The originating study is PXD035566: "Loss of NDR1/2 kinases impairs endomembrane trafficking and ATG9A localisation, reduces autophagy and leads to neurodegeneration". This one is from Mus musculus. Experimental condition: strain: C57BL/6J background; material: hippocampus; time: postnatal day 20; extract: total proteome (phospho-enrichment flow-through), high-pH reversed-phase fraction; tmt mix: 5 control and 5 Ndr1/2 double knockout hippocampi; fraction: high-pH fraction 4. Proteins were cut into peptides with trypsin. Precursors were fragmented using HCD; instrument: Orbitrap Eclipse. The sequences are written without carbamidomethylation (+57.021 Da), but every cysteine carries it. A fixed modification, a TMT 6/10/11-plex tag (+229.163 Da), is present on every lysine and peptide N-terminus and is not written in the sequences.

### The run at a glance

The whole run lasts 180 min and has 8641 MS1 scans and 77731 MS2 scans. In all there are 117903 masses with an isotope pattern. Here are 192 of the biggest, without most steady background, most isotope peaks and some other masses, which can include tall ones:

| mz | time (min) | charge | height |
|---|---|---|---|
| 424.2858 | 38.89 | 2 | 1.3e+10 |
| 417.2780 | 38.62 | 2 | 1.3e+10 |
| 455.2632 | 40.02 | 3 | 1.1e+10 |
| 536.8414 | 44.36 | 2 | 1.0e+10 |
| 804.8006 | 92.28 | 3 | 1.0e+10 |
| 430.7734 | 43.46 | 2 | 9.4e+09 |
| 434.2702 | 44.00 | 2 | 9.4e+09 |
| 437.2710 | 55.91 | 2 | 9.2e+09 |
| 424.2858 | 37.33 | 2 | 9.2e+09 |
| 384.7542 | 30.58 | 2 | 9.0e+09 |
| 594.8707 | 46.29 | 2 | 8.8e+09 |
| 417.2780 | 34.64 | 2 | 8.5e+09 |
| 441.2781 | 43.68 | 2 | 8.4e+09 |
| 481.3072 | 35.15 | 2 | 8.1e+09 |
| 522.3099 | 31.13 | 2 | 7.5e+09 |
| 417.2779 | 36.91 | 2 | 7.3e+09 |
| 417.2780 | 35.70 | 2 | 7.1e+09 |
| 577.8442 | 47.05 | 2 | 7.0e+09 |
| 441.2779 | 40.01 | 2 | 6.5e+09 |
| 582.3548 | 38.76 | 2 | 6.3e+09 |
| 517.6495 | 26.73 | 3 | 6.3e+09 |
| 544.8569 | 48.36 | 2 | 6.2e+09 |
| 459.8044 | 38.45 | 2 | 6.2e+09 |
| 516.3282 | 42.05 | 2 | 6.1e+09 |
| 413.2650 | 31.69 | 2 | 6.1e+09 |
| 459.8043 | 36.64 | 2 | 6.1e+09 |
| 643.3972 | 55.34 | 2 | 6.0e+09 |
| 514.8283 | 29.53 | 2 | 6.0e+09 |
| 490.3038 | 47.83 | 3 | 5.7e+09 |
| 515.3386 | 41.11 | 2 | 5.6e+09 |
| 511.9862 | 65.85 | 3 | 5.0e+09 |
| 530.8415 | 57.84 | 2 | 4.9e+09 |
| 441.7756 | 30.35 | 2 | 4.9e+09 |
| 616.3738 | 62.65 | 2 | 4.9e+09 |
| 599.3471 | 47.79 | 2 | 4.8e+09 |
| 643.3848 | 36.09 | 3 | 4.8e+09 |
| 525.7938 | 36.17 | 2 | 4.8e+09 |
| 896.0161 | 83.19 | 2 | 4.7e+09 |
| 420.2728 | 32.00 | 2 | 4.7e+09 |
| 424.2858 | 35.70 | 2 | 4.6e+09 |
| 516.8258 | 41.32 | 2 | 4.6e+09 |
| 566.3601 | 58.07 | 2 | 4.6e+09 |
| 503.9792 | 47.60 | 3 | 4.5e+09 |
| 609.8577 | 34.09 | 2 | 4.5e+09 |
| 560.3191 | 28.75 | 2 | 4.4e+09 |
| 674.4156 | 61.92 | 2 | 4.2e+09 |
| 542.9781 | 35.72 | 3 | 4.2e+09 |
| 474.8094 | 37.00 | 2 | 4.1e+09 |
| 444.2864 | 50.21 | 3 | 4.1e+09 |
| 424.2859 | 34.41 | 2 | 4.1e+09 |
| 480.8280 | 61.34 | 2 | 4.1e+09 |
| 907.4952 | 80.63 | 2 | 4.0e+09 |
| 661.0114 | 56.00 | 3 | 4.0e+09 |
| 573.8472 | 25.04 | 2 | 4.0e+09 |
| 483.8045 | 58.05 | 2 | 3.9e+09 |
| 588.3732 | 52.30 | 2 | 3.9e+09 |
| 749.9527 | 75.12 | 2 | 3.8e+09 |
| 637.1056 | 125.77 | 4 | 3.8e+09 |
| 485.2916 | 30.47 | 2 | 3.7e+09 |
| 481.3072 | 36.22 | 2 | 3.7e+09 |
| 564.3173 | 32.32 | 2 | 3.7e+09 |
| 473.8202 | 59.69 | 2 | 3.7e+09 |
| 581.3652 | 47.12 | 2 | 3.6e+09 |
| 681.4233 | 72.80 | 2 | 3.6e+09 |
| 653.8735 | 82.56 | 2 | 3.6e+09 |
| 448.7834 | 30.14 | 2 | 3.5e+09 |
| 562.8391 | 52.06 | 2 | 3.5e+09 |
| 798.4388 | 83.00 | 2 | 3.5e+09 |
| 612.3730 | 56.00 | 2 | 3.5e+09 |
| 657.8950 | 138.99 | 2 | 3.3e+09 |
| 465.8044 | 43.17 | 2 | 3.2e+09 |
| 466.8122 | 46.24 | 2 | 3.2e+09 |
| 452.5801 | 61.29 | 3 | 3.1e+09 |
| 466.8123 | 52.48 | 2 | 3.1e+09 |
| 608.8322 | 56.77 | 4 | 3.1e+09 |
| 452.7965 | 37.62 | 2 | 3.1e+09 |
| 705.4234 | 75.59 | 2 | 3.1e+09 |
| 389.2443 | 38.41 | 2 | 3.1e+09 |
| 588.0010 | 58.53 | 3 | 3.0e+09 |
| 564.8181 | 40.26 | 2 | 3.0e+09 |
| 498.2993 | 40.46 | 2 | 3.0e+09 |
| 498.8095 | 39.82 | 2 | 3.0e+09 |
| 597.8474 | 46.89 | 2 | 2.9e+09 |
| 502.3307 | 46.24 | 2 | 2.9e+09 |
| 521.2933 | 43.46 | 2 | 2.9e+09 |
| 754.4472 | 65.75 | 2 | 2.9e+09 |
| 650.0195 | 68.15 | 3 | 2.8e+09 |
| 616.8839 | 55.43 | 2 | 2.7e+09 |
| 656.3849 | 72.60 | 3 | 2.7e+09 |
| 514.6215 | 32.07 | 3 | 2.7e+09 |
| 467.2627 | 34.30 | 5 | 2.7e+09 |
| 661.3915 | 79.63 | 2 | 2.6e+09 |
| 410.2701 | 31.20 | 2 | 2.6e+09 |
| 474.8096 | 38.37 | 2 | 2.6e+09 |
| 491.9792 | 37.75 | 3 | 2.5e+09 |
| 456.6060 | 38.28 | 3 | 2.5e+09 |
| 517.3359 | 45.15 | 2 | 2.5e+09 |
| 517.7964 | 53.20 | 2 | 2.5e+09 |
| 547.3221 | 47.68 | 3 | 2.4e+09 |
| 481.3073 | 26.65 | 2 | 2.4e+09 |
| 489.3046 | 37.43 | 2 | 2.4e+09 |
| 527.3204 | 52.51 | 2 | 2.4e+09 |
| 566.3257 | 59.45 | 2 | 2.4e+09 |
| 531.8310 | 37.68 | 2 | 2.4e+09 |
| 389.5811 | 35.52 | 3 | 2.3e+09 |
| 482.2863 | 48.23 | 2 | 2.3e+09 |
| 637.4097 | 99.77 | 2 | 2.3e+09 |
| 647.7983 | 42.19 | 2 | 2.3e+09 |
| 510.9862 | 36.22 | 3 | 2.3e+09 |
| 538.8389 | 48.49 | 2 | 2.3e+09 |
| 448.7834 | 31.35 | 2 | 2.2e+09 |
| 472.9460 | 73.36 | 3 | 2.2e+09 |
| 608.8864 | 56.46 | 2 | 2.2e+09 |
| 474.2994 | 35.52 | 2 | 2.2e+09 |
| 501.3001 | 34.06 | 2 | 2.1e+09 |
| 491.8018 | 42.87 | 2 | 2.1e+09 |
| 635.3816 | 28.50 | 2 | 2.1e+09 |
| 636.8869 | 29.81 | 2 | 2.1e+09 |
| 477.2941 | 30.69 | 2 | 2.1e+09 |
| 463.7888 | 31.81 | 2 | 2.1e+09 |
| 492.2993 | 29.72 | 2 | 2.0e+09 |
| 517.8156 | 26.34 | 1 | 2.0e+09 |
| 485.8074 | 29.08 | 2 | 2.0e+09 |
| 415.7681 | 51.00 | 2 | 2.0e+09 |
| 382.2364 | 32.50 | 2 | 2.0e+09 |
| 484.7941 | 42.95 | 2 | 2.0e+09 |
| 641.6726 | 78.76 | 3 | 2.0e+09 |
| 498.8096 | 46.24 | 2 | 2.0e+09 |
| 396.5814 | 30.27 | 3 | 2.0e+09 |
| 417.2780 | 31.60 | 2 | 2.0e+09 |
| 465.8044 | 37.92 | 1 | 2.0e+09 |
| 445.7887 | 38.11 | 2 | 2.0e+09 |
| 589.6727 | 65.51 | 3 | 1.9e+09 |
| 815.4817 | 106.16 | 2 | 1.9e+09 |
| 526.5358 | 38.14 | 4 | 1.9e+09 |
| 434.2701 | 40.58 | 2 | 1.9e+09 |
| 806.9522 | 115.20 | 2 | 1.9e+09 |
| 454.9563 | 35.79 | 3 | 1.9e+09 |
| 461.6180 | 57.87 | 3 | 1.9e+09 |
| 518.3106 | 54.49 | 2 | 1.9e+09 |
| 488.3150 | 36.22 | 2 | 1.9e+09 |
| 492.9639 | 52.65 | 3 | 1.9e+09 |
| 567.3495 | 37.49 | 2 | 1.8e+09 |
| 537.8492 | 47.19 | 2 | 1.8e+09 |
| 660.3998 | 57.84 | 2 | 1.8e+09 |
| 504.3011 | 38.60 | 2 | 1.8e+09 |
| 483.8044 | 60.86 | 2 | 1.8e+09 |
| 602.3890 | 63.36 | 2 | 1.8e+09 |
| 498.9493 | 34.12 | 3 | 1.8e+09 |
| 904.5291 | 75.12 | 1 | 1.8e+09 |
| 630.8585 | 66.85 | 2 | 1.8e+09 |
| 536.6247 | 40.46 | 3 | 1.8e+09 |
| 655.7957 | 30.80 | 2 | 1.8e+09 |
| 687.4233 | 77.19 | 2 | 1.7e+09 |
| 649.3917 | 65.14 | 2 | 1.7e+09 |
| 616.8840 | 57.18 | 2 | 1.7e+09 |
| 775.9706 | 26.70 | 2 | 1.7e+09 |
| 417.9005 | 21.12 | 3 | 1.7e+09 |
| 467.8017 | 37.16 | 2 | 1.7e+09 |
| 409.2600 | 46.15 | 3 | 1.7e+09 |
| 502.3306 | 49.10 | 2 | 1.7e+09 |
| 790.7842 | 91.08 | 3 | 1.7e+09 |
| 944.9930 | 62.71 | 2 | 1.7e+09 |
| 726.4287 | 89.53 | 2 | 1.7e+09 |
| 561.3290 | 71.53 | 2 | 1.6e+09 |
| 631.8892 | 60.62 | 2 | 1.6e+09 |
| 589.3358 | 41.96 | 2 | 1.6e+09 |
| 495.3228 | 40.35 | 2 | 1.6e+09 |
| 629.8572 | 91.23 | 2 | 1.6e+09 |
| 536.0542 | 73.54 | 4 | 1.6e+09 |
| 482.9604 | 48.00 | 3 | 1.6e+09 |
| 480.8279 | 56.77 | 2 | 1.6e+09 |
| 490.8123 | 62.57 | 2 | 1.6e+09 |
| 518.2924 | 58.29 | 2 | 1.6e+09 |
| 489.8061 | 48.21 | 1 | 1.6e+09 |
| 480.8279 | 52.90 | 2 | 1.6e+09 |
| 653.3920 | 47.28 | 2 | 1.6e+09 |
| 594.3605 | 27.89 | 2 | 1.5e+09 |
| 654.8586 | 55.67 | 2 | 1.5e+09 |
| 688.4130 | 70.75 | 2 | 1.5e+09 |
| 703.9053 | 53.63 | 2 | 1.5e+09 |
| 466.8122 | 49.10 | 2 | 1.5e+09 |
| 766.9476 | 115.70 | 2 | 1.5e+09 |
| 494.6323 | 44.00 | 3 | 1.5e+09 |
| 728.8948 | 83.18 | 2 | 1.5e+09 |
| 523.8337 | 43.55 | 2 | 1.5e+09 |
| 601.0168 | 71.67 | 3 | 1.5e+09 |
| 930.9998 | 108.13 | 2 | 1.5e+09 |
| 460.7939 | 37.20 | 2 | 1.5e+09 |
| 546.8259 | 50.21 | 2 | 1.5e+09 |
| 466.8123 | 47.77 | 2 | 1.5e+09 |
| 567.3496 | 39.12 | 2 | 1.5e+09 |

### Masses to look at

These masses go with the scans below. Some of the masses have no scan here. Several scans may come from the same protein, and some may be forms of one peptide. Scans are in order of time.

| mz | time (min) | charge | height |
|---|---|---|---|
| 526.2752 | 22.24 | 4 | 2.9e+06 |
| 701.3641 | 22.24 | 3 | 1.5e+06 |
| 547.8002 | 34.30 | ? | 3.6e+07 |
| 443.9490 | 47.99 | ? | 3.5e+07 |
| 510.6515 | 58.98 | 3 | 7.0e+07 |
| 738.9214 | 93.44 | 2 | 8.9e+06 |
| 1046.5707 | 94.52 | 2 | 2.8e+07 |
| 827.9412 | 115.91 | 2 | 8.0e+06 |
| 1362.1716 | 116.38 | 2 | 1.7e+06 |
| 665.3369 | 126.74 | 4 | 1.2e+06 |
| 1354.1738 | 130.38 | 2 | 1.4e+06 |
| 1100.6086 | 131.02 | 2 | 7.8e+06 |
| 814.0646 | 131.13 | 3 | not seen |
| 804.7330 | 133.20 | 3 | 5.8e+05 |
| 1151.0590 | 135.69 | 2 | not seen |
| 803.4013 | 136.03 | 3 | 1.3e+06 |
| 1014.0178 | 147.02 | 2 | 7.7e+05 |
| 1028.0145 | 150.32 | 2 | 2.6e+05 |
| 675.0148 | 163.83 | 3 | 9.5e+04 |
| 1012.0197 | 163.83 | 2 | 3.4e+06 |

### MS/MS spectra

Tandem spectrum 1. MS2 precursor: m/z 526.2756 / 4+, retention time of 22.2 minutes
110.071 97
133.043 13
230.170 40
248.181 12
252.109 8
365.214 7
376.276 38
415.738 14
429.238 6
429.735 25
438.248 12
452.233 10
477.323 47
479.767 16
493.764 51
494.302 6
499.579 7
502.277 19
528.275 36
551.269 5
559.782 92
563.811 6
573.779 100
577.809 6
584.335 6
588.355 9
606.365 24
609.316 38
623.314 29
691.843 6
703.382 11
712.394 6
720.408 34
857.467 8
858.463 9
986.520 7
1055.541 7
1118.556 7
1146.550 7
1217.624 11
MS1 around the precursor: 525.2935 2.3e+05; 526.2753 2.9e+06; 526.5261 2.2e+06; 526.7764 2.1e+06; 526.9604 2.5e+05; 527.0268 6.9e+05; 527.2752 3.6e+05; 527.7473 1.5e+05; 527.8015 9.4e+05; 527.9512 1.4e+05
Annotated peaks: 376.28 (y1 +K); 477.32 (y2 +T); 606.37 (y3 +E); 720.41 (y4 +N); 857.47 (y5 +H); 429.24 (y5^2); 365.21 (b4^2); 858.46 (b5 +E); 429.74 (b5^2); 986.52 (b6 +Q); 493.76 (b6^2); 1146.55 (b7 +C); 573.78 (b7^2); 623.31 (b8^2 +V); 691.84 (b9^2 +H); 499.58 (b10^3 +N); 588.36 (y3-H2O); 703.38 (y4-NH3); 584.34 (b3-NH3); 712.39 (b4-NH3); 1118.56 (a7); 252.11 (HN internal); 110.07 (Imm-H); 133.04 (Imm-C(cam)); 230.17 (cleaved tag)
Putative IDs:
1. NRTQEQCVHNETK (99%)
Protein: Dynamin-like GTPase OPA1, mitochondrial (Opa1, P58281)

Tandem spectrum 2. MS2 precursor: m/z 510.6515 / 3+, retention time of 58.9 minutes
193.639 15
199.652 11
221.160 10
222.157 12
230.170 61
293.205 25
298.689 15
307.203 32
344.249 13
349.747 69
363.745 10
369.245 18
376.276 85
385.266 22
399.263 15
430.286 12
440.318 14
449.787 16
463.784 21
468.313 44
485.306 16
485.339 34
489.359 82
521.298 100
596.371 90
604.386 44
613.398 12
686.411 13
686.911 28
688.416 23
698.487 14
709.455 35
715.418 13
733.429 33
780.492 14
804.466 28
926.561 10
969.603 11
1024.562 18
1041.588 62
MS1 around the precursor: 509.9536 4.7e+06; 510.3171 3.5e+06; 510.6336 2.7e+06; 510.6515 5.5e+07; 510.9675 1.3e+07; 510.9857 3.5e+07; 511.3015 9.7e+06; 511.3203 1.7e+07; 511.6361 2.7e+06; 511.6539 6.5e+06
Annotated peaks: 376.28 (y1 +K); 489.36 (y2 +L); 604.39 (y3 +D); 733.43 (y4 +E); 804.47 (y5 +A); 193.64 (b1^2 +R); 485.34 (b2 +V); 613.40 (b3 +Q); 307.20 (b3^2); 363.75 (b4^2 +L); 399.26 (b5^2 +A); 926.56 (b6 +E); 463.78 (b6^2); 1041.59 (b7 +D); 521.30 (b7^2); 715.42 (y4-H2O); 468.31 (b2-NH3); 596.37 (b3-NH3); 298.69 (b3-NH3^2); 709.46 (b4-NH3); 780.49 (b5-NH3); 1024.56 (b7-NH3); 230.17 (cleaved tag)
Putative IDs:
1. RVQLAEDLK (99%)
Protein: Dynamin-like GTPase OPA1, mitochondrial (Opa1, P58281)

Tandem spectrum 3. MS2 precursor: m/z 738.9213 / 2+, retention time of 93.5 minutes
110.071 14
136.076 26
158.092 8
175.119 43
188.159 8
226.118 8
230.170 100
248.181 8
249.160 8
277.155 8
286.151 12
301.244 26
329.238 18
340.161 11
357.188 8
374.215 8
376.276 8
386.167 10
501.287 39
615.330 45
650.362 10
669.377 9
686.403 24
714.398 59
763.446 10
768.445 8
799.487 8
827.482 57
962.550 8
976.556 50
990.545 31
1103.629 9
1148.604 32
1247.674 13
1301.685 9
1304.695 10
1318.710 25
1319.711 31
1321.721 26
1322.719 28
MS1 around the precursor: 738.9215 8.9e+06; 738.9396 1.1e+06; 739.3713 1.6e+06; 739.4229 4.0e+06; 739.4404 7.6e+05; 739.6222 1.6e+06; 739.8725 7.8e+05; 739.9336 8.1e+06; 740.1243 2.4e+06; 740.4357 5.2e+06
Annotated peaks: 175.12 (y1 +R); 374.22 (y3 +AQ); 650.36 (y5 +YL); 763.45 (y6 +L); 976.56 (y8 +NV); 1148.60 (y10 +GD); 329.24 (b1 +V); 501.29 (b3 +GD); 615.33 (b4 +N); 714.40 (b5 +V); 827.48 (b6 +L); 990.55 (b7 +Y); 1103.63 (b8 +L); 158.09 (y1-NH3); 286.15 (y2-NH3); 357.19 (y3-NH3); 301.24 (a1); 686.40 (a5); 799.49 (a6); 962.55 (a7); 249.16 (LY-CO internal); 277.16 (LY internal); 386.17 (GDNV internal); 136.08 (Imm-Y); 230.17 (cleaved tag)
Putative IDs:
1. VGDNVLYLAQR (99%)
Protein: Ferredoxin-2, mitochondrial (Fdx2, Q9CPW2)

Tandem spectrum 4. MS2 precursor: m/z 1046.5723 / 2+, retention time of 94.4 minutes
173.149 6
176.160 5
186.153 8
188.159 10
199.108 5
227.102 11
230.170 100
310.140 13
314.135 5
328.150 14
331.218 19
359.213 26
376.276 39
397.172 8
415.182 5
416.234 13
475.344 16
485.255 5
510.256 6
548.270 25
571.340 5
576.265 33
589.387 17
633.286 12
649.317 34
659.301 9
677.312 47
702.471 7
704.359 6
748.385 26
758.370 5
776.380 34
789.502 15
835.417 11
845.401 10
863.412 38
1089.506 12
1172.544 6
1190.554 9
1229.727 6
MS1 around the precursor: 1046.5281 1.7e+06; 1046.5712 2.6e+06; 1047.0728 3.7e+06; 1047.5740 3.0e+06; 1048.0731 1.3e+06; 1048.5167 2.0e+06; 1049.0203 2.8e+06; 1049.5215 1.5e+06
Annotated peaks: 376.28 (y1 +K); 475.34 (y2 +V); 589.39 (y3 +N); 702.47 (y4 +L); 789.50 (y5 +S); 1229.73 (y9); 359.21 (b1 +E); 416.23 (b2 +G); 576.27 (b3 +C); 677.31 (b4 +T); 776.38 (b5 +V); 863.41 (b6 +S); 1089.51 (b8 +PE); 1190.55 (b9 +T); 659.30 (b4-H2O); 758.37 (b5-H2O); 845.40 (b6-H2O); 1172.54 (b9-H2O); 331.22 (a1); 548.27 (a3); 649.32 (a4); 748.39 (a5); 835.42 (a6); 199.11 (PE-CO internal); 227.10 (PE internal); 310.14 (PET-H2O internal); 314.14 (SPE internal); 328.15 (PET internal); 415.18 (SPET internal); 230.17 (cleaved tag)
Putative IDs:
1. EGCTVSPETISLNVK (99%)
Protein: Dynamin-like GTPase OPA1, mitochondrial (Opa1, P58281)

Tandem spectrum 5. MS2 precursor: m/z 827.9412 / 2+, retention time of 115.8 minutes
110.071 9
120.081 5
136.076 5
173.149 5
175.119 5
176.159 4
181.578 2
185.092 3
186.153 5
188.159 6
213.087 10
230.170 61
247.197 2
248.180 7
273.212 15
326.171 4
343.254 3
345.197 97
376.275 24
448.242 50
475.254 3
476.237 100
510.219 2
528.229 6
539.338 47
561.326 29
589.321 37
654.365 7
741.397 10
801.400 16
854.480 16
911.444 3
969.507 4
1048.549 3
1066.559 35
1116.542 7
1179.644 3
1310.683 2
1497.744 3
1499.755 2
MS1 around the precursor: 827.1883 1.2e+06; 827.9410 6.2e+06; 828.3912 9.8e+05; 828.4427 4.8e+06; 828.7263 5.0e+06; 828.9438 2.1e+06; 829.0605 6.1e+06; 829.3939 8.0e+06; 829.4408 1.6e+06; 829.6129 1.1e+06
Annotated peaks: 376.28 (y1 +K); 539.34 (y2 +Y); 654.37 (y3 +D); 741.40 (y4 +S); 854.48 (y5 +L); 969.51 (y6 +D); 1066.56 (y7 +P); 1179.64 (y8 +I); 1310.68 (y9 +M); 345.20 (b1 +D); 476.24 (b2 +M); 589.32 (b3 +I); 801.40 (b5 +PD); 1116.54 (b8 +LSD); 1048.55 (y7-H2O); 448.24 (a2); 561.33 (a3); 185.09 (PD-CO internal); 213.09 (PD internal); 326.17 (IPD internal); 528.23 (PDLSD internal); 136.08 (Imm-Y); 230.17 (cleaved tag)
Putative IDs:
1. DMIPDLSDYK (99%)
Protein: Dynamin-like GTPase OPA1, mitochondrial (Opa1, P58281)

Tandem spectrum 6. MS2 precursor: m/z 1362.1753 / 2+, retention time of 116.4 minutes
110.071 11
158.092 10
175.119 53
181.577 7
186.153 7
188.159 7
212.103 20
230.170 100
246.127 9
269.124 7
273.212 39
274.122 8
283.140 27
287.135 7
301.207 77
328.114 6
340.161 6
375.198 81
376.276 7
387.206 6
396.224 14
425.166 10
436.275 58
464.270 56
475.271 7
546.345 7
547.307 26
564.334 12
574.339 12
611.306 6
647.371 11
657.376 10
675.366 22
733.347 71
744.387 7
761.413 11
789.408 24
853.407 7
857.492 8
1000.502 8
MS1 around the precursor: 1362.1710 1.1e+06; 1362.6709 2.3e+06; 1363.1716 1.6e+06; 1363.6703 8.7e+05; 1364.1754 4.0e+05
Annotated peaks: 175.12 (y1 +R); 375.20 (y3 +AE); 733.35 (y7); 301.21 (b1 +A); 464.27 (b2 +Y); 611.31 (b3 +M[Oxidation]); 853.41 (b5 +QN); 158.09 (y1-NH3); 287.14 (y2-NH3); 547.31 (b3-CH4SO); 675.37 (b4-CH4SO); 789.41 (b5-CH4SO); 1000.50 (b7-CH4SO); 273.21 (a1); 436.28 (a2); 212.10 (NP internal); 246.13 (LC-CO internal); 274.12 (LC internal); 283.14 (PNA internal); 340.16 (QNP internal); 387.21 (ILC internal); 396.22 (PNAI internal); 230.17 (cleaved tag)
Putative IDs:
1. AYM[Oxidation]QNPNAIILCIQDGSVDAER (90%)
Protein: Dynamin-like GTPase OPA1, mitochondrial (Opa1, P58281)

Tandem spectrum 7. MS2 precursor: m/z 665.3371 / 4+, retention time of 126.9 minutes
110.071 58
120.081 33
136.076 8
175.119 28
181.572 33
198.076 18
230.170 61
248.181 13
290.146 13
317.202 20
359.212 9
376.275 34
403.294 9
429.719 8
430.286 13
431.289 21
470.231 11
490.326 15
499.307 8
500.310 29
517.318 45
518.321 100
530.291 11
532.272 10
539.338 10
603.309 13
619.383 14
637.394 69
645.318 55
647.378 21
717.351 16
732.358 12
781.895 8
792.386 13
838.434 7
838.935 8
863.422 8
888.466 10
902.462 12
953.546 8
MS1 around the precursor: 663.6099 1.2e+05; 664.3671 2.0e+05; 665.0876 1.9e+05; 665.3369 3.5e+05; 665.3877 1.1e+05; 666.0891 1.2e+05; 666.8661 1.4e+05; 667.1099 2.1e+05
Annotated peaks: 175.12 (y1 +R); 290.15 (y2 +D); 532.27 (y4 +LE); 603.31 (y5 +A); 717.35 (y6 +N); 530.29 (b2 +WN); 645.32 (b3 +D); 792.39 (b4 +F); 863.42 (b5 +A); 732.36 (b10^2); 781.90 (b11^2 +V); 838.43 (b12^2 +I); 902.46 (b13^2 +Q); 110.07 (Imm-H); 120.08 (Imm-F); 230.17 (cleaved tag); 838.94 (b12^2 13C)
Putative IDs:
1. WNDFAEDSLRVIQHNALEDR with an M+1 precursor (99%)
Protein: Dynamin-like GTPase OPA1, mitochondrial (Opa1, P58281)

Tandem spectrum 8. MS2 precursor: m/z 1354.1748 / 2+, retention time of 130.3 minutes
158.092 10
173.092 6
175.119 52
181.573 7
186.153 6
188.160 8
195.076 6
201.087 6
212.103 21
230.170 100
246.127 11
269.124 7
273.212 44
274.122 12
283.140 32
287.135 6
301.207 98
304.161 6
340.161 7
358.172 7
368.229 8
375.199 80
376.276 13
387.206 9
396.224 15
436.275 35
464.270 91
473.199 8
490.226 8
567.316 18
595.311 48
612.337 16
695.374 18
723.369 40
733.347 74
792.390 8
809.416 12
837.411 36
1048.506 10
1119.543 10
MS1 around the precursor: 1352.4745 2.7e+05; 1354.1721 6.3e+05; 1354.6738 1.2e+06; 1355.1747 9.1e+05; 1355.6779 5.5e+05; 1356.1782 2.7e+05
Relative to scan 6, this peptide measures about 16.00 Da lighter. The peaks in common include scan 6's b1, b2, y1, y3 and y7. Moved by the same mass: scan 6's b3 to 595.31, b5 to 837.41.
Annotated peaks: 175.12 (y1 +R); 304.16 (y2 +E); 375.20 (y3 +A); 490.23 (y4 +D); 733.35 (y7 +GSV); 301.21 (b1 +A); 464.27 (b2 +Y); 595.31 (b3 +M); 723.37 (b4 +Q); 837.41 (b5 +N); 1048.51 (b7 +PN); 1119.54 (b8 +A); 158.09 (y1-NH3); 287.14 (y2-NH3); 358.17 (y3-NH3); 473.20 (y4-NH3); 273.21 (a1); 436.28 (a2); 567.32 (a3); 695.37 (a4); 809.42 (a5); 173.09 (AE-CO internal); 201.09 (AE internal); 212.10 (NP internal); 246.13 (LC-CO internal); 274.12 (LC internal); 283.14 (PNA internal); 340.16 (QNP internal); 387.21 (ILC internal); 396.22 (PNAI internal); 230.17 (cleaved tag)
Putative IDs:
1. AYMQNPNAIILCIQDGSVDAER (99%)
Protein: Dynamin-like GTPase OPA1, mitochondrial (Opa1, P58281)

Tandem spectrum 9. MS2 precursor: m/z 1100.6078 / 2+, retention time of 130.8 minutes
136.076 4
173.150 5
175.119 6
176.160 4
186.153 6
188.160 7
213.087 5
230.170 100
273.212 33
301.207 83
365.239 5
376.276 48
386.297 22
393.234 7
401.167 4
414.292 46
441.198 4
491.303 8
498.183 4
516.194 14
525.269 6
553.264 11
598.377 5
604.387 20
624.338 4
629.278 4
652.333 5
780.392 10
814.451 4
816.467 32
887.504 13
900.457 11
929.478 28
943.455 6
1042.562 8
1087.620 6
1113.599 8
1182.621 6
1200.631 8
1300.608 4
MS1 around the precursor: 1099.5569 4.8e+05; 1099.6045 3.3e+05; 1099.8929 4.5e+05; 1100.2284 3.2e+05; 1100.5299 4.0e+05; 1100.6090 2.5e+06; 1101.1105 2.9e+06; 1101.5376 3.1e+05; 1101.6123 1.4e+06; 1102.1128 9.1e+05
Annotated peaks: 376.28 (y1 +K); 491.30 (y2 +D); 604.39 (y3 +L); 816.47 (y5 +PD); 887.50 (y6 +A); 1087.62 (y8 +SL); 301.21 (b1 +A); 414.29 (b2 +L); 598.38 (b4 +PS); 814.45 (b6 +SE); 929.48 (b7 +D); 1042.56 (b8 +L); 1113.60 (b9 +A); 1200.63 (b10 +S); 1182.62 (b10-H2O); 273.21 (a1); 386.30 (a2); 213.09 (PD internal); 401.17 (PSSE internal); 441.20 (PDLD internal); 516.19 (PSSED internal); 629.28 (PSSEDL internal); 230.17 (cleaved tag)
Putative IDs:
1. ALPSSEDLASLAPDLDK (99%)
Protein: Dynamin-like GTPase OPA1, mitochondrial (Opa1, P58281)

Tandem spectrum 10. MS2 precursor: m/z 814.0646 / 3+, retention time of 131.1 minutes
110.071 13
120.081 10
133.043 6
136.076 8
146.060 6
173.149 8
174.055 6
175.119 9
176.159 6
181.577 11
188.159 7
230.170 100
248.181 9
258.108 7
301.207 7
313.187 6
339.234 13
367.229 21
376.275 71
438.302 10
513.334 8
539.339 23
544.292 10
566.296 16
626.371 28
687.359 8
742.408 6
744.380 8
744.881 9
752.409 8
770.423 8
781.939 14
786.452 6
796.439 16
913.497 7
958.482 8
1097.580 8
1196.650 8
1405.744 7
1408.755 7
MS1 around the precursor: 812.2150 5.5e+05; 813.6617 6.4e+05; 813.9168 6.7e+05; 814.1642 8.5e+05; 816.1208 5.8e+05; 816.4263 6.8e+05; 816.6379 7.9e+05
Annotated peaks: 175.12 (y1 +R); 752.41 (y5); 367.23 (b1 +H); 742.41 (b4 +FID); 958.48 (b6 +SE); 339.23 (a1); 110.07 (Imm-H); 120.08 (Imm-F); 133.04 (Imm-C(cam)); 230.17 (cleaved tag)
Putative IDs:
1. HFIDSELECNDVVLFW[Dioxidation]R (35%)
Protein: Dynamin-like GTPase OPA1, mitochondrial (Opa1, P58281), if the peptide is right

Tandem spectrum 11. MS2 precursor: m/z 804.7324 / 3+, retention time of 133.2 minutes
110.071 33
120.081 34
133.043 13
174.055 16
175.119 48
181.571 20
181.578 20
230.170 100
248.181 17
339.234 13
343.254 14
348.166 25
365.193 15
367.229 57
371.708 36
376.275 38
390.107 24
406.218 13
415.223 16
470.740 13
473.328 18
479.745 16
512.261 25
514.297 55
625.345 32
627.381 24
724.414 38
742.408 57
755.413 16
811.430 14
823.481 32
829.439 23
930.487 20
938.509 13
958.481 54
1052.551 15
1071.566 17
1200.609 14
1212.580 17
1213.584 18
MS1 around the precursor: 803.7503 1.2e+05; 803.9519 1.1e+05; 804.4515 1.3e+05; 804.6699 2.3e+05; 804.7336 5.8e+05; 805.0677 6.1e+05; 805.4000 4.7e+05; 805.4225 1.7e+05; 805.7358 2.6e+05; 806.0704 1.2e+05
Annotated peaks: 175.12 (y1 +R); 365.19 (y2 +W[Trp->Kynurenin]); 512.26 (y3 +F); 625.35 (y4 +L); 724.41 (y5 +V); 823.48 (y6 +V); 938.51 (y7 +D); 1052.55 (y8 +N); 1212.58 (y9 +C); 367.23 (b1 +H); 514.30 (b2 +F); 627.38 (b3 +I); 742.41 (b4 +D); 371.71 (b4^2); 829.44 (b5 +S); 415.22 (b5^2); 958.48 (b6 +E); 479.75 (b6^2); 1071.57 (b7 +L); 1200.61 (b8 +E); 348.17 (y2-NH3); 811.43 (b5-H2O); 406.22 (b5-H2O^2); 470.74 (b6-H2O^2); 339.23 (a1); 930.49 (a6); 390.11 (CND internal); 110.07 (Imm-H); 120.08 (Imm-F); 133.04 (Imm-C(cam)); 230.17 (cleaved tag); 1213.58 (y9 13C)
Putative IDs:
1. HFIDSELECNDVVLFW[Trp->Kynurenin]R (90%)
Protein: Dynamin-like GTPase OPA1, mitochondrial (Opa1, P58281)

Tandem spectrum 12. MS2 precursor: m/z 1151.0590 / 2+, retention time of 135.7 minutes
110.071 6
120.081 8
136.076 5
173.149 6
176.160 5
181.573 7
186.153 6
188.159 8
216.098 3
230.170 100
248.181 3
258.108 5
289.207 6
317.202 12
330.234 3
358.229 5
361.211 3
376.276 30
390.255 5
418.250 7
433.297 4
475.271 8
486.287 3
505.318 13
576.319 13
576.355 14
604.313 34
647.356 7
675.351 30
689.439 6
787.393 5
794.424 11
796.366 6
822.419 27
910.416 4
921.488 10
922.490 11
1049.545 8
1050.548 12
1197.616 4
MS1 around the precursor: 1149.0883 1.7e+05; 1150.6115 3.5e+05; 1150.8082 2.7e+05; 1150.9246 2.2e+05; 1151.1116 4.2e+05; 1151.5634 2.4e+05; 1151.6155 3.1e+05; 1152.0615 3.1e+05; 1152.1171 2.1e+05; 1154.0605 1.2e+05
Annotated peaks: 358.23 (b1 +Q); 486.29 (b2 +Q); 787.39 (b4 +WD); 330.23 (a1); 120.08 (Imm-F); 136.08 (Imm-Y); 230.17 (cleaved tag)
Putative IDs:
1. QQWDAAIYFM[Oxidation]EEALQGR (60%)
Protein: Dynamin-like GTPase OPA1, mitochondrial (Opa1, P58281), if the peptide is right
Apparently also in the isolation window: STGEAFVQFASQEIAEK, charge 2, m/z 1150.61; its peaks: 376.28 (y1); 418.25 (b2); 475.27 (b3); 505.32 (y2); 576.36 (y3); 604.31 (b4); 675.35 (b5); 689.44 (y4); 822.42 (b6); 921.49 (b7); 1049.55 (b8)

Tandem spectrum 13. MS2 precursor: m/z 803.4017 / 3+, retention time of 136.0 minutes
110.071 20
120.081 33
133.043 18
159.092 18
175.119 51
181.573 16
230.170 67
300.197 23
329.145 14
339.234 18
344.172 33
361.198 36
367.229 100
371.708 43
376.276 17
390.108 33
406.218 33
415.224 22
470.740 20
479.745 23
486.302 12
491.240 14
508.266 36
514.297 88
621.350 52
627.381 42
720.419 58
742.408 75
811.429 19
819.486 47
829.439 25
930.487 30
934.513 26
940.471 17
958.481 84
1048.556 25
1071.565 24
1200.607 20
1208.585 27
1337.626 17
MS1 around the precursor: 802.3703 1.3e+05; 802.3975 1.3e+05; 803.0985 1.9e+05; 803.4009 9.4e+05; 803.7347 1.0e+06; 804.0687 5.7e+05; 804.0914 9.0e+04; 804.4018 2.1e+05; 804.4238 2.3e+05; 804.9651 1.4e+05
Compared with scan 11, the neutral mass is about 3.99 Da lighter. The peaks in common include scan 11's b4^2, b5, b5^2, b6, b6^2, b7, b8 and y1. Moved by the same mass: that scan's y2 to 361.20, y3 to 508.27, y4 to 621.35, y5 to 720.42, y6 to 819.49.
Annotated peaks: 175.12 (y1 +R); 361.20 (y2 +W); 508.27 (y3 +F); 621.35 (y4 +L); 720.42 (y5 +V); 819.49 (y6 +V); 934.51 (y7 +D); 1048.56 (y8 +N); 1208.59 (y9 +C); 1337.63 (y10 +E); 367.23 (b1 +H); 514.30 (b2 +F); 627.38 (b3 +I); 742.41 (b4 +D); 371.71 (b4^2); 829.44 (b5 +S); 415.22 (b5^2); 958.48 (b6 +E); 479.75 (b6^2); 1071.57 (b7 +L); 1200.61 (b8 +E); 344.17 (y2-NH3); 491.24 (y3-NH3); 811.43 (b5-H2O); 406.22 (b5-H2O^2); 940.47 (b6-H2O); 470.74 (b6-H2O^2); 339.23 (a1); 486.30 (a2); 930.49 (a6); 329.15 (NDV internal); 390.11 (CND internal); 110.07 (Imm-H); 120.08 (Imm-F); 133.04 (Imm-C(cam)); 159.09 (Imm-W); 230.17 (cleaved tag)
Putative IDs:
1. HFIDSELECNDVVLFWR (99%)
Protein: Dynamin-like GTPase OPA1, mitochondrial (Opa1, P58281)

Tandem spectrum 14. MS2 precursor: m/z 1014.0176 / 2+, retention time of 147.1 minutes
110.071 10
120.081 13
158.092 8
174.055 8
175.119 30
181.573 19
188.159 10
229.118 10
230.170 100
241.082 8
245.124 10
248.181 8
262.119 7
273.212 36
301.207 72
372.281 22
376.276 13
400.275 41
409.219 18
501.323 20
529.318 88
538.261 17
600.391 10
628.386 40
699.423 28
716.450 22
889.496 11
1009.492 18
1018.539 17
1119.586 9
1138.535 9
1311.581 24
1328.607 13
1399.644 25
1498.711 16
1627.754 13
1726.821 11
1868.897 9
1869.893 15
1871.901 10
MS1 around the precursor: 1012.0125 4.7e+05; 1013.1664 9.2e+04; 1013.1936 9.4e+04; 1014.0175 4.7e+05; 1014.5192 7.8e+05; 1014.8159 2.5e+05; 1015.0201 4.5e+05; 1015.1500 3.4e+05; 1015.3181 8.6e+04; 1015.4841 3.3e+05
Annotated peaks: 175.12 (y1 +R); 409.22 (y3 +FS); 538.26 (y4 +E); 1009.49 (y8); 1138.54 (y9 +E); 1328.61 (y10 +W[Trp->Kynurenin]); 1399.64 (y11 +A); 1498.71 (y12 +V); 1627.75 (y13 +E); 1726.82 (y14 +V); 301.21 (b1 +A); 400.28 (b2 +V); 529.32 (b3 +E); 628.39 (b4 +V); 699.42 (b5 +A); 889.50 (b6 +W[Trp->Kynurenin]); 1018.54 (b7 +E); 1119.59 (b8 +T); 158.09 (y1-NH3); 245.12 (y2-NH3); 1311.58 (y10-NH3); 273.21 (a1); 372.28 (a2); 501.32 (a3); 600.39 (a4); 229.12 (VE internal); 262.12 (AW[Trp->Kynurenin] internal); 120.08 (Imm-F); 230.17 (cleaved tag)
Putative IDs:
1. AVEVAW[Trp->Kynurenin]ETLQEEFSR (90%)
Protein: Dynamin-like GTPase OPA1, mitochondrial (Opa1, P58281)

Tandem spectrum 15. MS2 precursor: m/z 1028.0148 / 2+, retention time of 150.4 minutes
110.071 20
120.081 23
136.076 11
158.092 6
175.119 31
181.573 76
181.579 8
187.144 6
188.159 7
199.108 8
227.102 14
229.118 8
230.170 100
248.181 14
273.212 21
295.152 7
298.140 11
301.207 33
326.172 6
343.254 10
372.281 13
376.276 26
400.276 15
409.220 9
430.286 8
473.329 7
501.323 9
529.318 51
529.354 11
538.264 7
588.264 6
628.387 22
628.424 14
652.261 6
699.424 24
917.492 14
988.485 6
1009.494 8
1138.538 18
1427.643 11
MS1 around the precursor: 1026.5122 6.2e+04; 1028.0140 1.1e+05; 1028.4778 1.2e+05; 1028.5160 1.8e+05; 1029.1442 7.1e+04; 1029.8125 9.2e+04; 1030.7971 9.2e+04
Compared with scan 14, this peptide measures about 27.99 Da heavier. Shared peaks include that scan's b3, b4, b5, y1, y3, y4, y8 and y9. Shifted by that mass: that scan's b6 to 917.49, y11 to 1427.64.
Annotated peaks: 175.12 (y1 +R); 409.22 (y3 +FS); 538.26 (y4 +E); 1009.49 (y8); 1138.54 (y9 +E); 1427.64 (y11 +AW[Dioxidation]); 301.21 (b1 +A); 400.28 (b2 +V); 529.32 (b3 +E); 628.39 (b4 +V); 699.42 (b5 +A); 917.49 (b6 +W[Dioxidation]); 158.09 (y1-NH3); 273.21 (a1); 372.28 (a2); 501.32 (a3); 229.12 (VE internal); 120.08 (Imm-F); 230.17 (cleaved tag)
Putative IDs:
1. AVEVAW[Dioxidation]ETLQEEFSR (90%)
Protein: Dynamin-like GTPase OPA1, mitochondrial (Opa1, P58281)

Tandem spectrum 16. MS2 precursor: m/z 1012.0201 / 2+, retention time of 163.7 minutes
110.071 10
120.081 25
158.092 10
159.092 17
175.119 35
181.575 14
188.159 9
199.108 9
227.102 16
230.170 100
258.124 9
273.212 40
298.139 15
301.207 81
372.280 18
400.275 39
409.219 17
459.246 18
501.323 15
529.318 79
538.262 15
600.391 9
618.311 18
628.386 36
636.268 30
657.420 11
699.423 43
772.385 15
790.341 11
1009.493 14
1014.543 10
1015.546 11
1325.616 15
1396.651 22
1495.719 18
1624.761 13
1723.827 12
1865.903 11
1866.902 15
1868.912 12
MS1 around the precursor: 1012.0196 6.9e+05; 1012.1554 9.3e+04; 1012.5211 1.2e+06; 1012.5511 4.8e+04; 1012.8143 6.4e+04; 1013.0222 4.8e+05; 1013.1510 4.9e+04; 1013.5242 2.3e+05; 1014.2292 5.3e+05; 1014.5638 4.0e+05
Against scan 14, the neutral mass is about 4.00 Da lighter. Recurring here: that scan's b2, b3, b4, b5, y1, y3, y4 and y8. Moved by the same mass: that scan's b7 to 1014.54.
Annotated peaks: 175.12 (y1 +R); 409.22 (y3 +FS); 538.26 (y4 +E); 1009.49 (y8); 301.21 (b1 +A); 400.28 (b2 +V); 529.32 (b3 +E); 628.39 (b4 +V); 699.42 (b5 +A); 1014.54 (b7 +WE); 158.09 (y1-NH3); 273.21 (a1); 372.28 (a2); 501.32 (a3); 600.39 (a4); 258.12 (AW internal); 120.08 (Imm-F); 159.09 (Imm-W); 230.17 (cleaved tag); 1015.55 (b7 13C)
Putative IDs:
1. AVEVAWETLQEEFSR (99%)
Protein: Dynamin-like GTPase OPA1, mitochondrial (Opa1, P58281)

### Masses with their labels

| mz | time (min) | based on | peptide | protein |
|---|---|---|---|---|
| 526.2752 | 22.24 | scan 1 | NRTQEQCVHNETK | Opa1 |
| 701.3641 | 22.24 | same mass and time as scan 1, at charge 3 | NRTQEQCVHNETK | Opa1 |
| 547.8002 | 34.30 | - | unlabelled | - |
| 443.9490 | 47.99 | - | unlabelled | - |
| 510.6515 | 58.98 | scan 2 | RVQLAEDLK | Opa1 |
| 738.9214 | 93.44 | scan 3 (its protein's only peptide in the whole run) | VGDNVLYLAQR | Fdx2 (rests on one peptide) |
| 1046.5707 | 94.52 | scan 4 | EGCTVSPETISLNVK | Opa1 |
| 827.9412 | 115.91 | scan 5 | DMIPDLSDYK | Opa1 |
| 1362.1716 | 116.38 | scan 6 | AYM[Oxidation]QNPNAIILCIQDGSVDAER | Opa1 |
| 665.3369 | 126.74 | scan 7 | WNDFAEDSLRVIQHNALEDR with an M+1 precursor | Opa1 |
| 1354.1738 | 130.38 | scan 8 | AYMQNPNAIILCIQDGSVDAER | Opa1 |
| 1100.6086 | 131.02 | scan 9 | ALPSSEDLASLAPDLDK | Opa1 |
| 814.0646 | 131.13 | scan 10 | HFIDSELECNDVVLFW[Dioxidation]R (only a guess) | Opa1, if the peptide is right |
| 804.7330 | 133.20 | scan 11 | HFIDSELECNDVVLFW[Trp->Kynurenin]R | Opa1 |
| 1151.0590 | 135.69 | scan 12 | QQWDAAIYFM[Oxidation]EEALQGR (uncertain) | Opa1, if the peptide is right |
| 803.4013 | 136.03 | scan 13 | HFIDSELECNDVVLFWR | Opa1 |
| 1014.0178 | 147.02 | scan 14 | AVEVAW[Trp->Kynurenin]ETLQEEFSR | Opa1 |
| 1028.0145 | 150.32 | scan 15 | AVEVAW[Dioxidation]ETLQEEFSR | Opa1 |
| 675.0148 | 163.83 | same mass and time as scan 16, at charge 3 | AVEVAWETLQEEFSR | Opa1 |
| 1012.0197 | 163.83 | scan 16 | AVEVAWETLQEEFSR | Opa1 |

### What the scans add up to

- Scans 1, 2, 4, 5, 6, 7, 8, 9, 11, 13, 14, 15 and 16: 9 peptides of Dynamin-like GTPase OPA1, mitochondrial (Opa1, P58281). These scans cover residues 124-133, 155-171, 373-387, 424-445, 669-683, 714-733, 780-792, 866-882 and 932-940 of its 960 residues. Scans 10 and 12 may belong here too.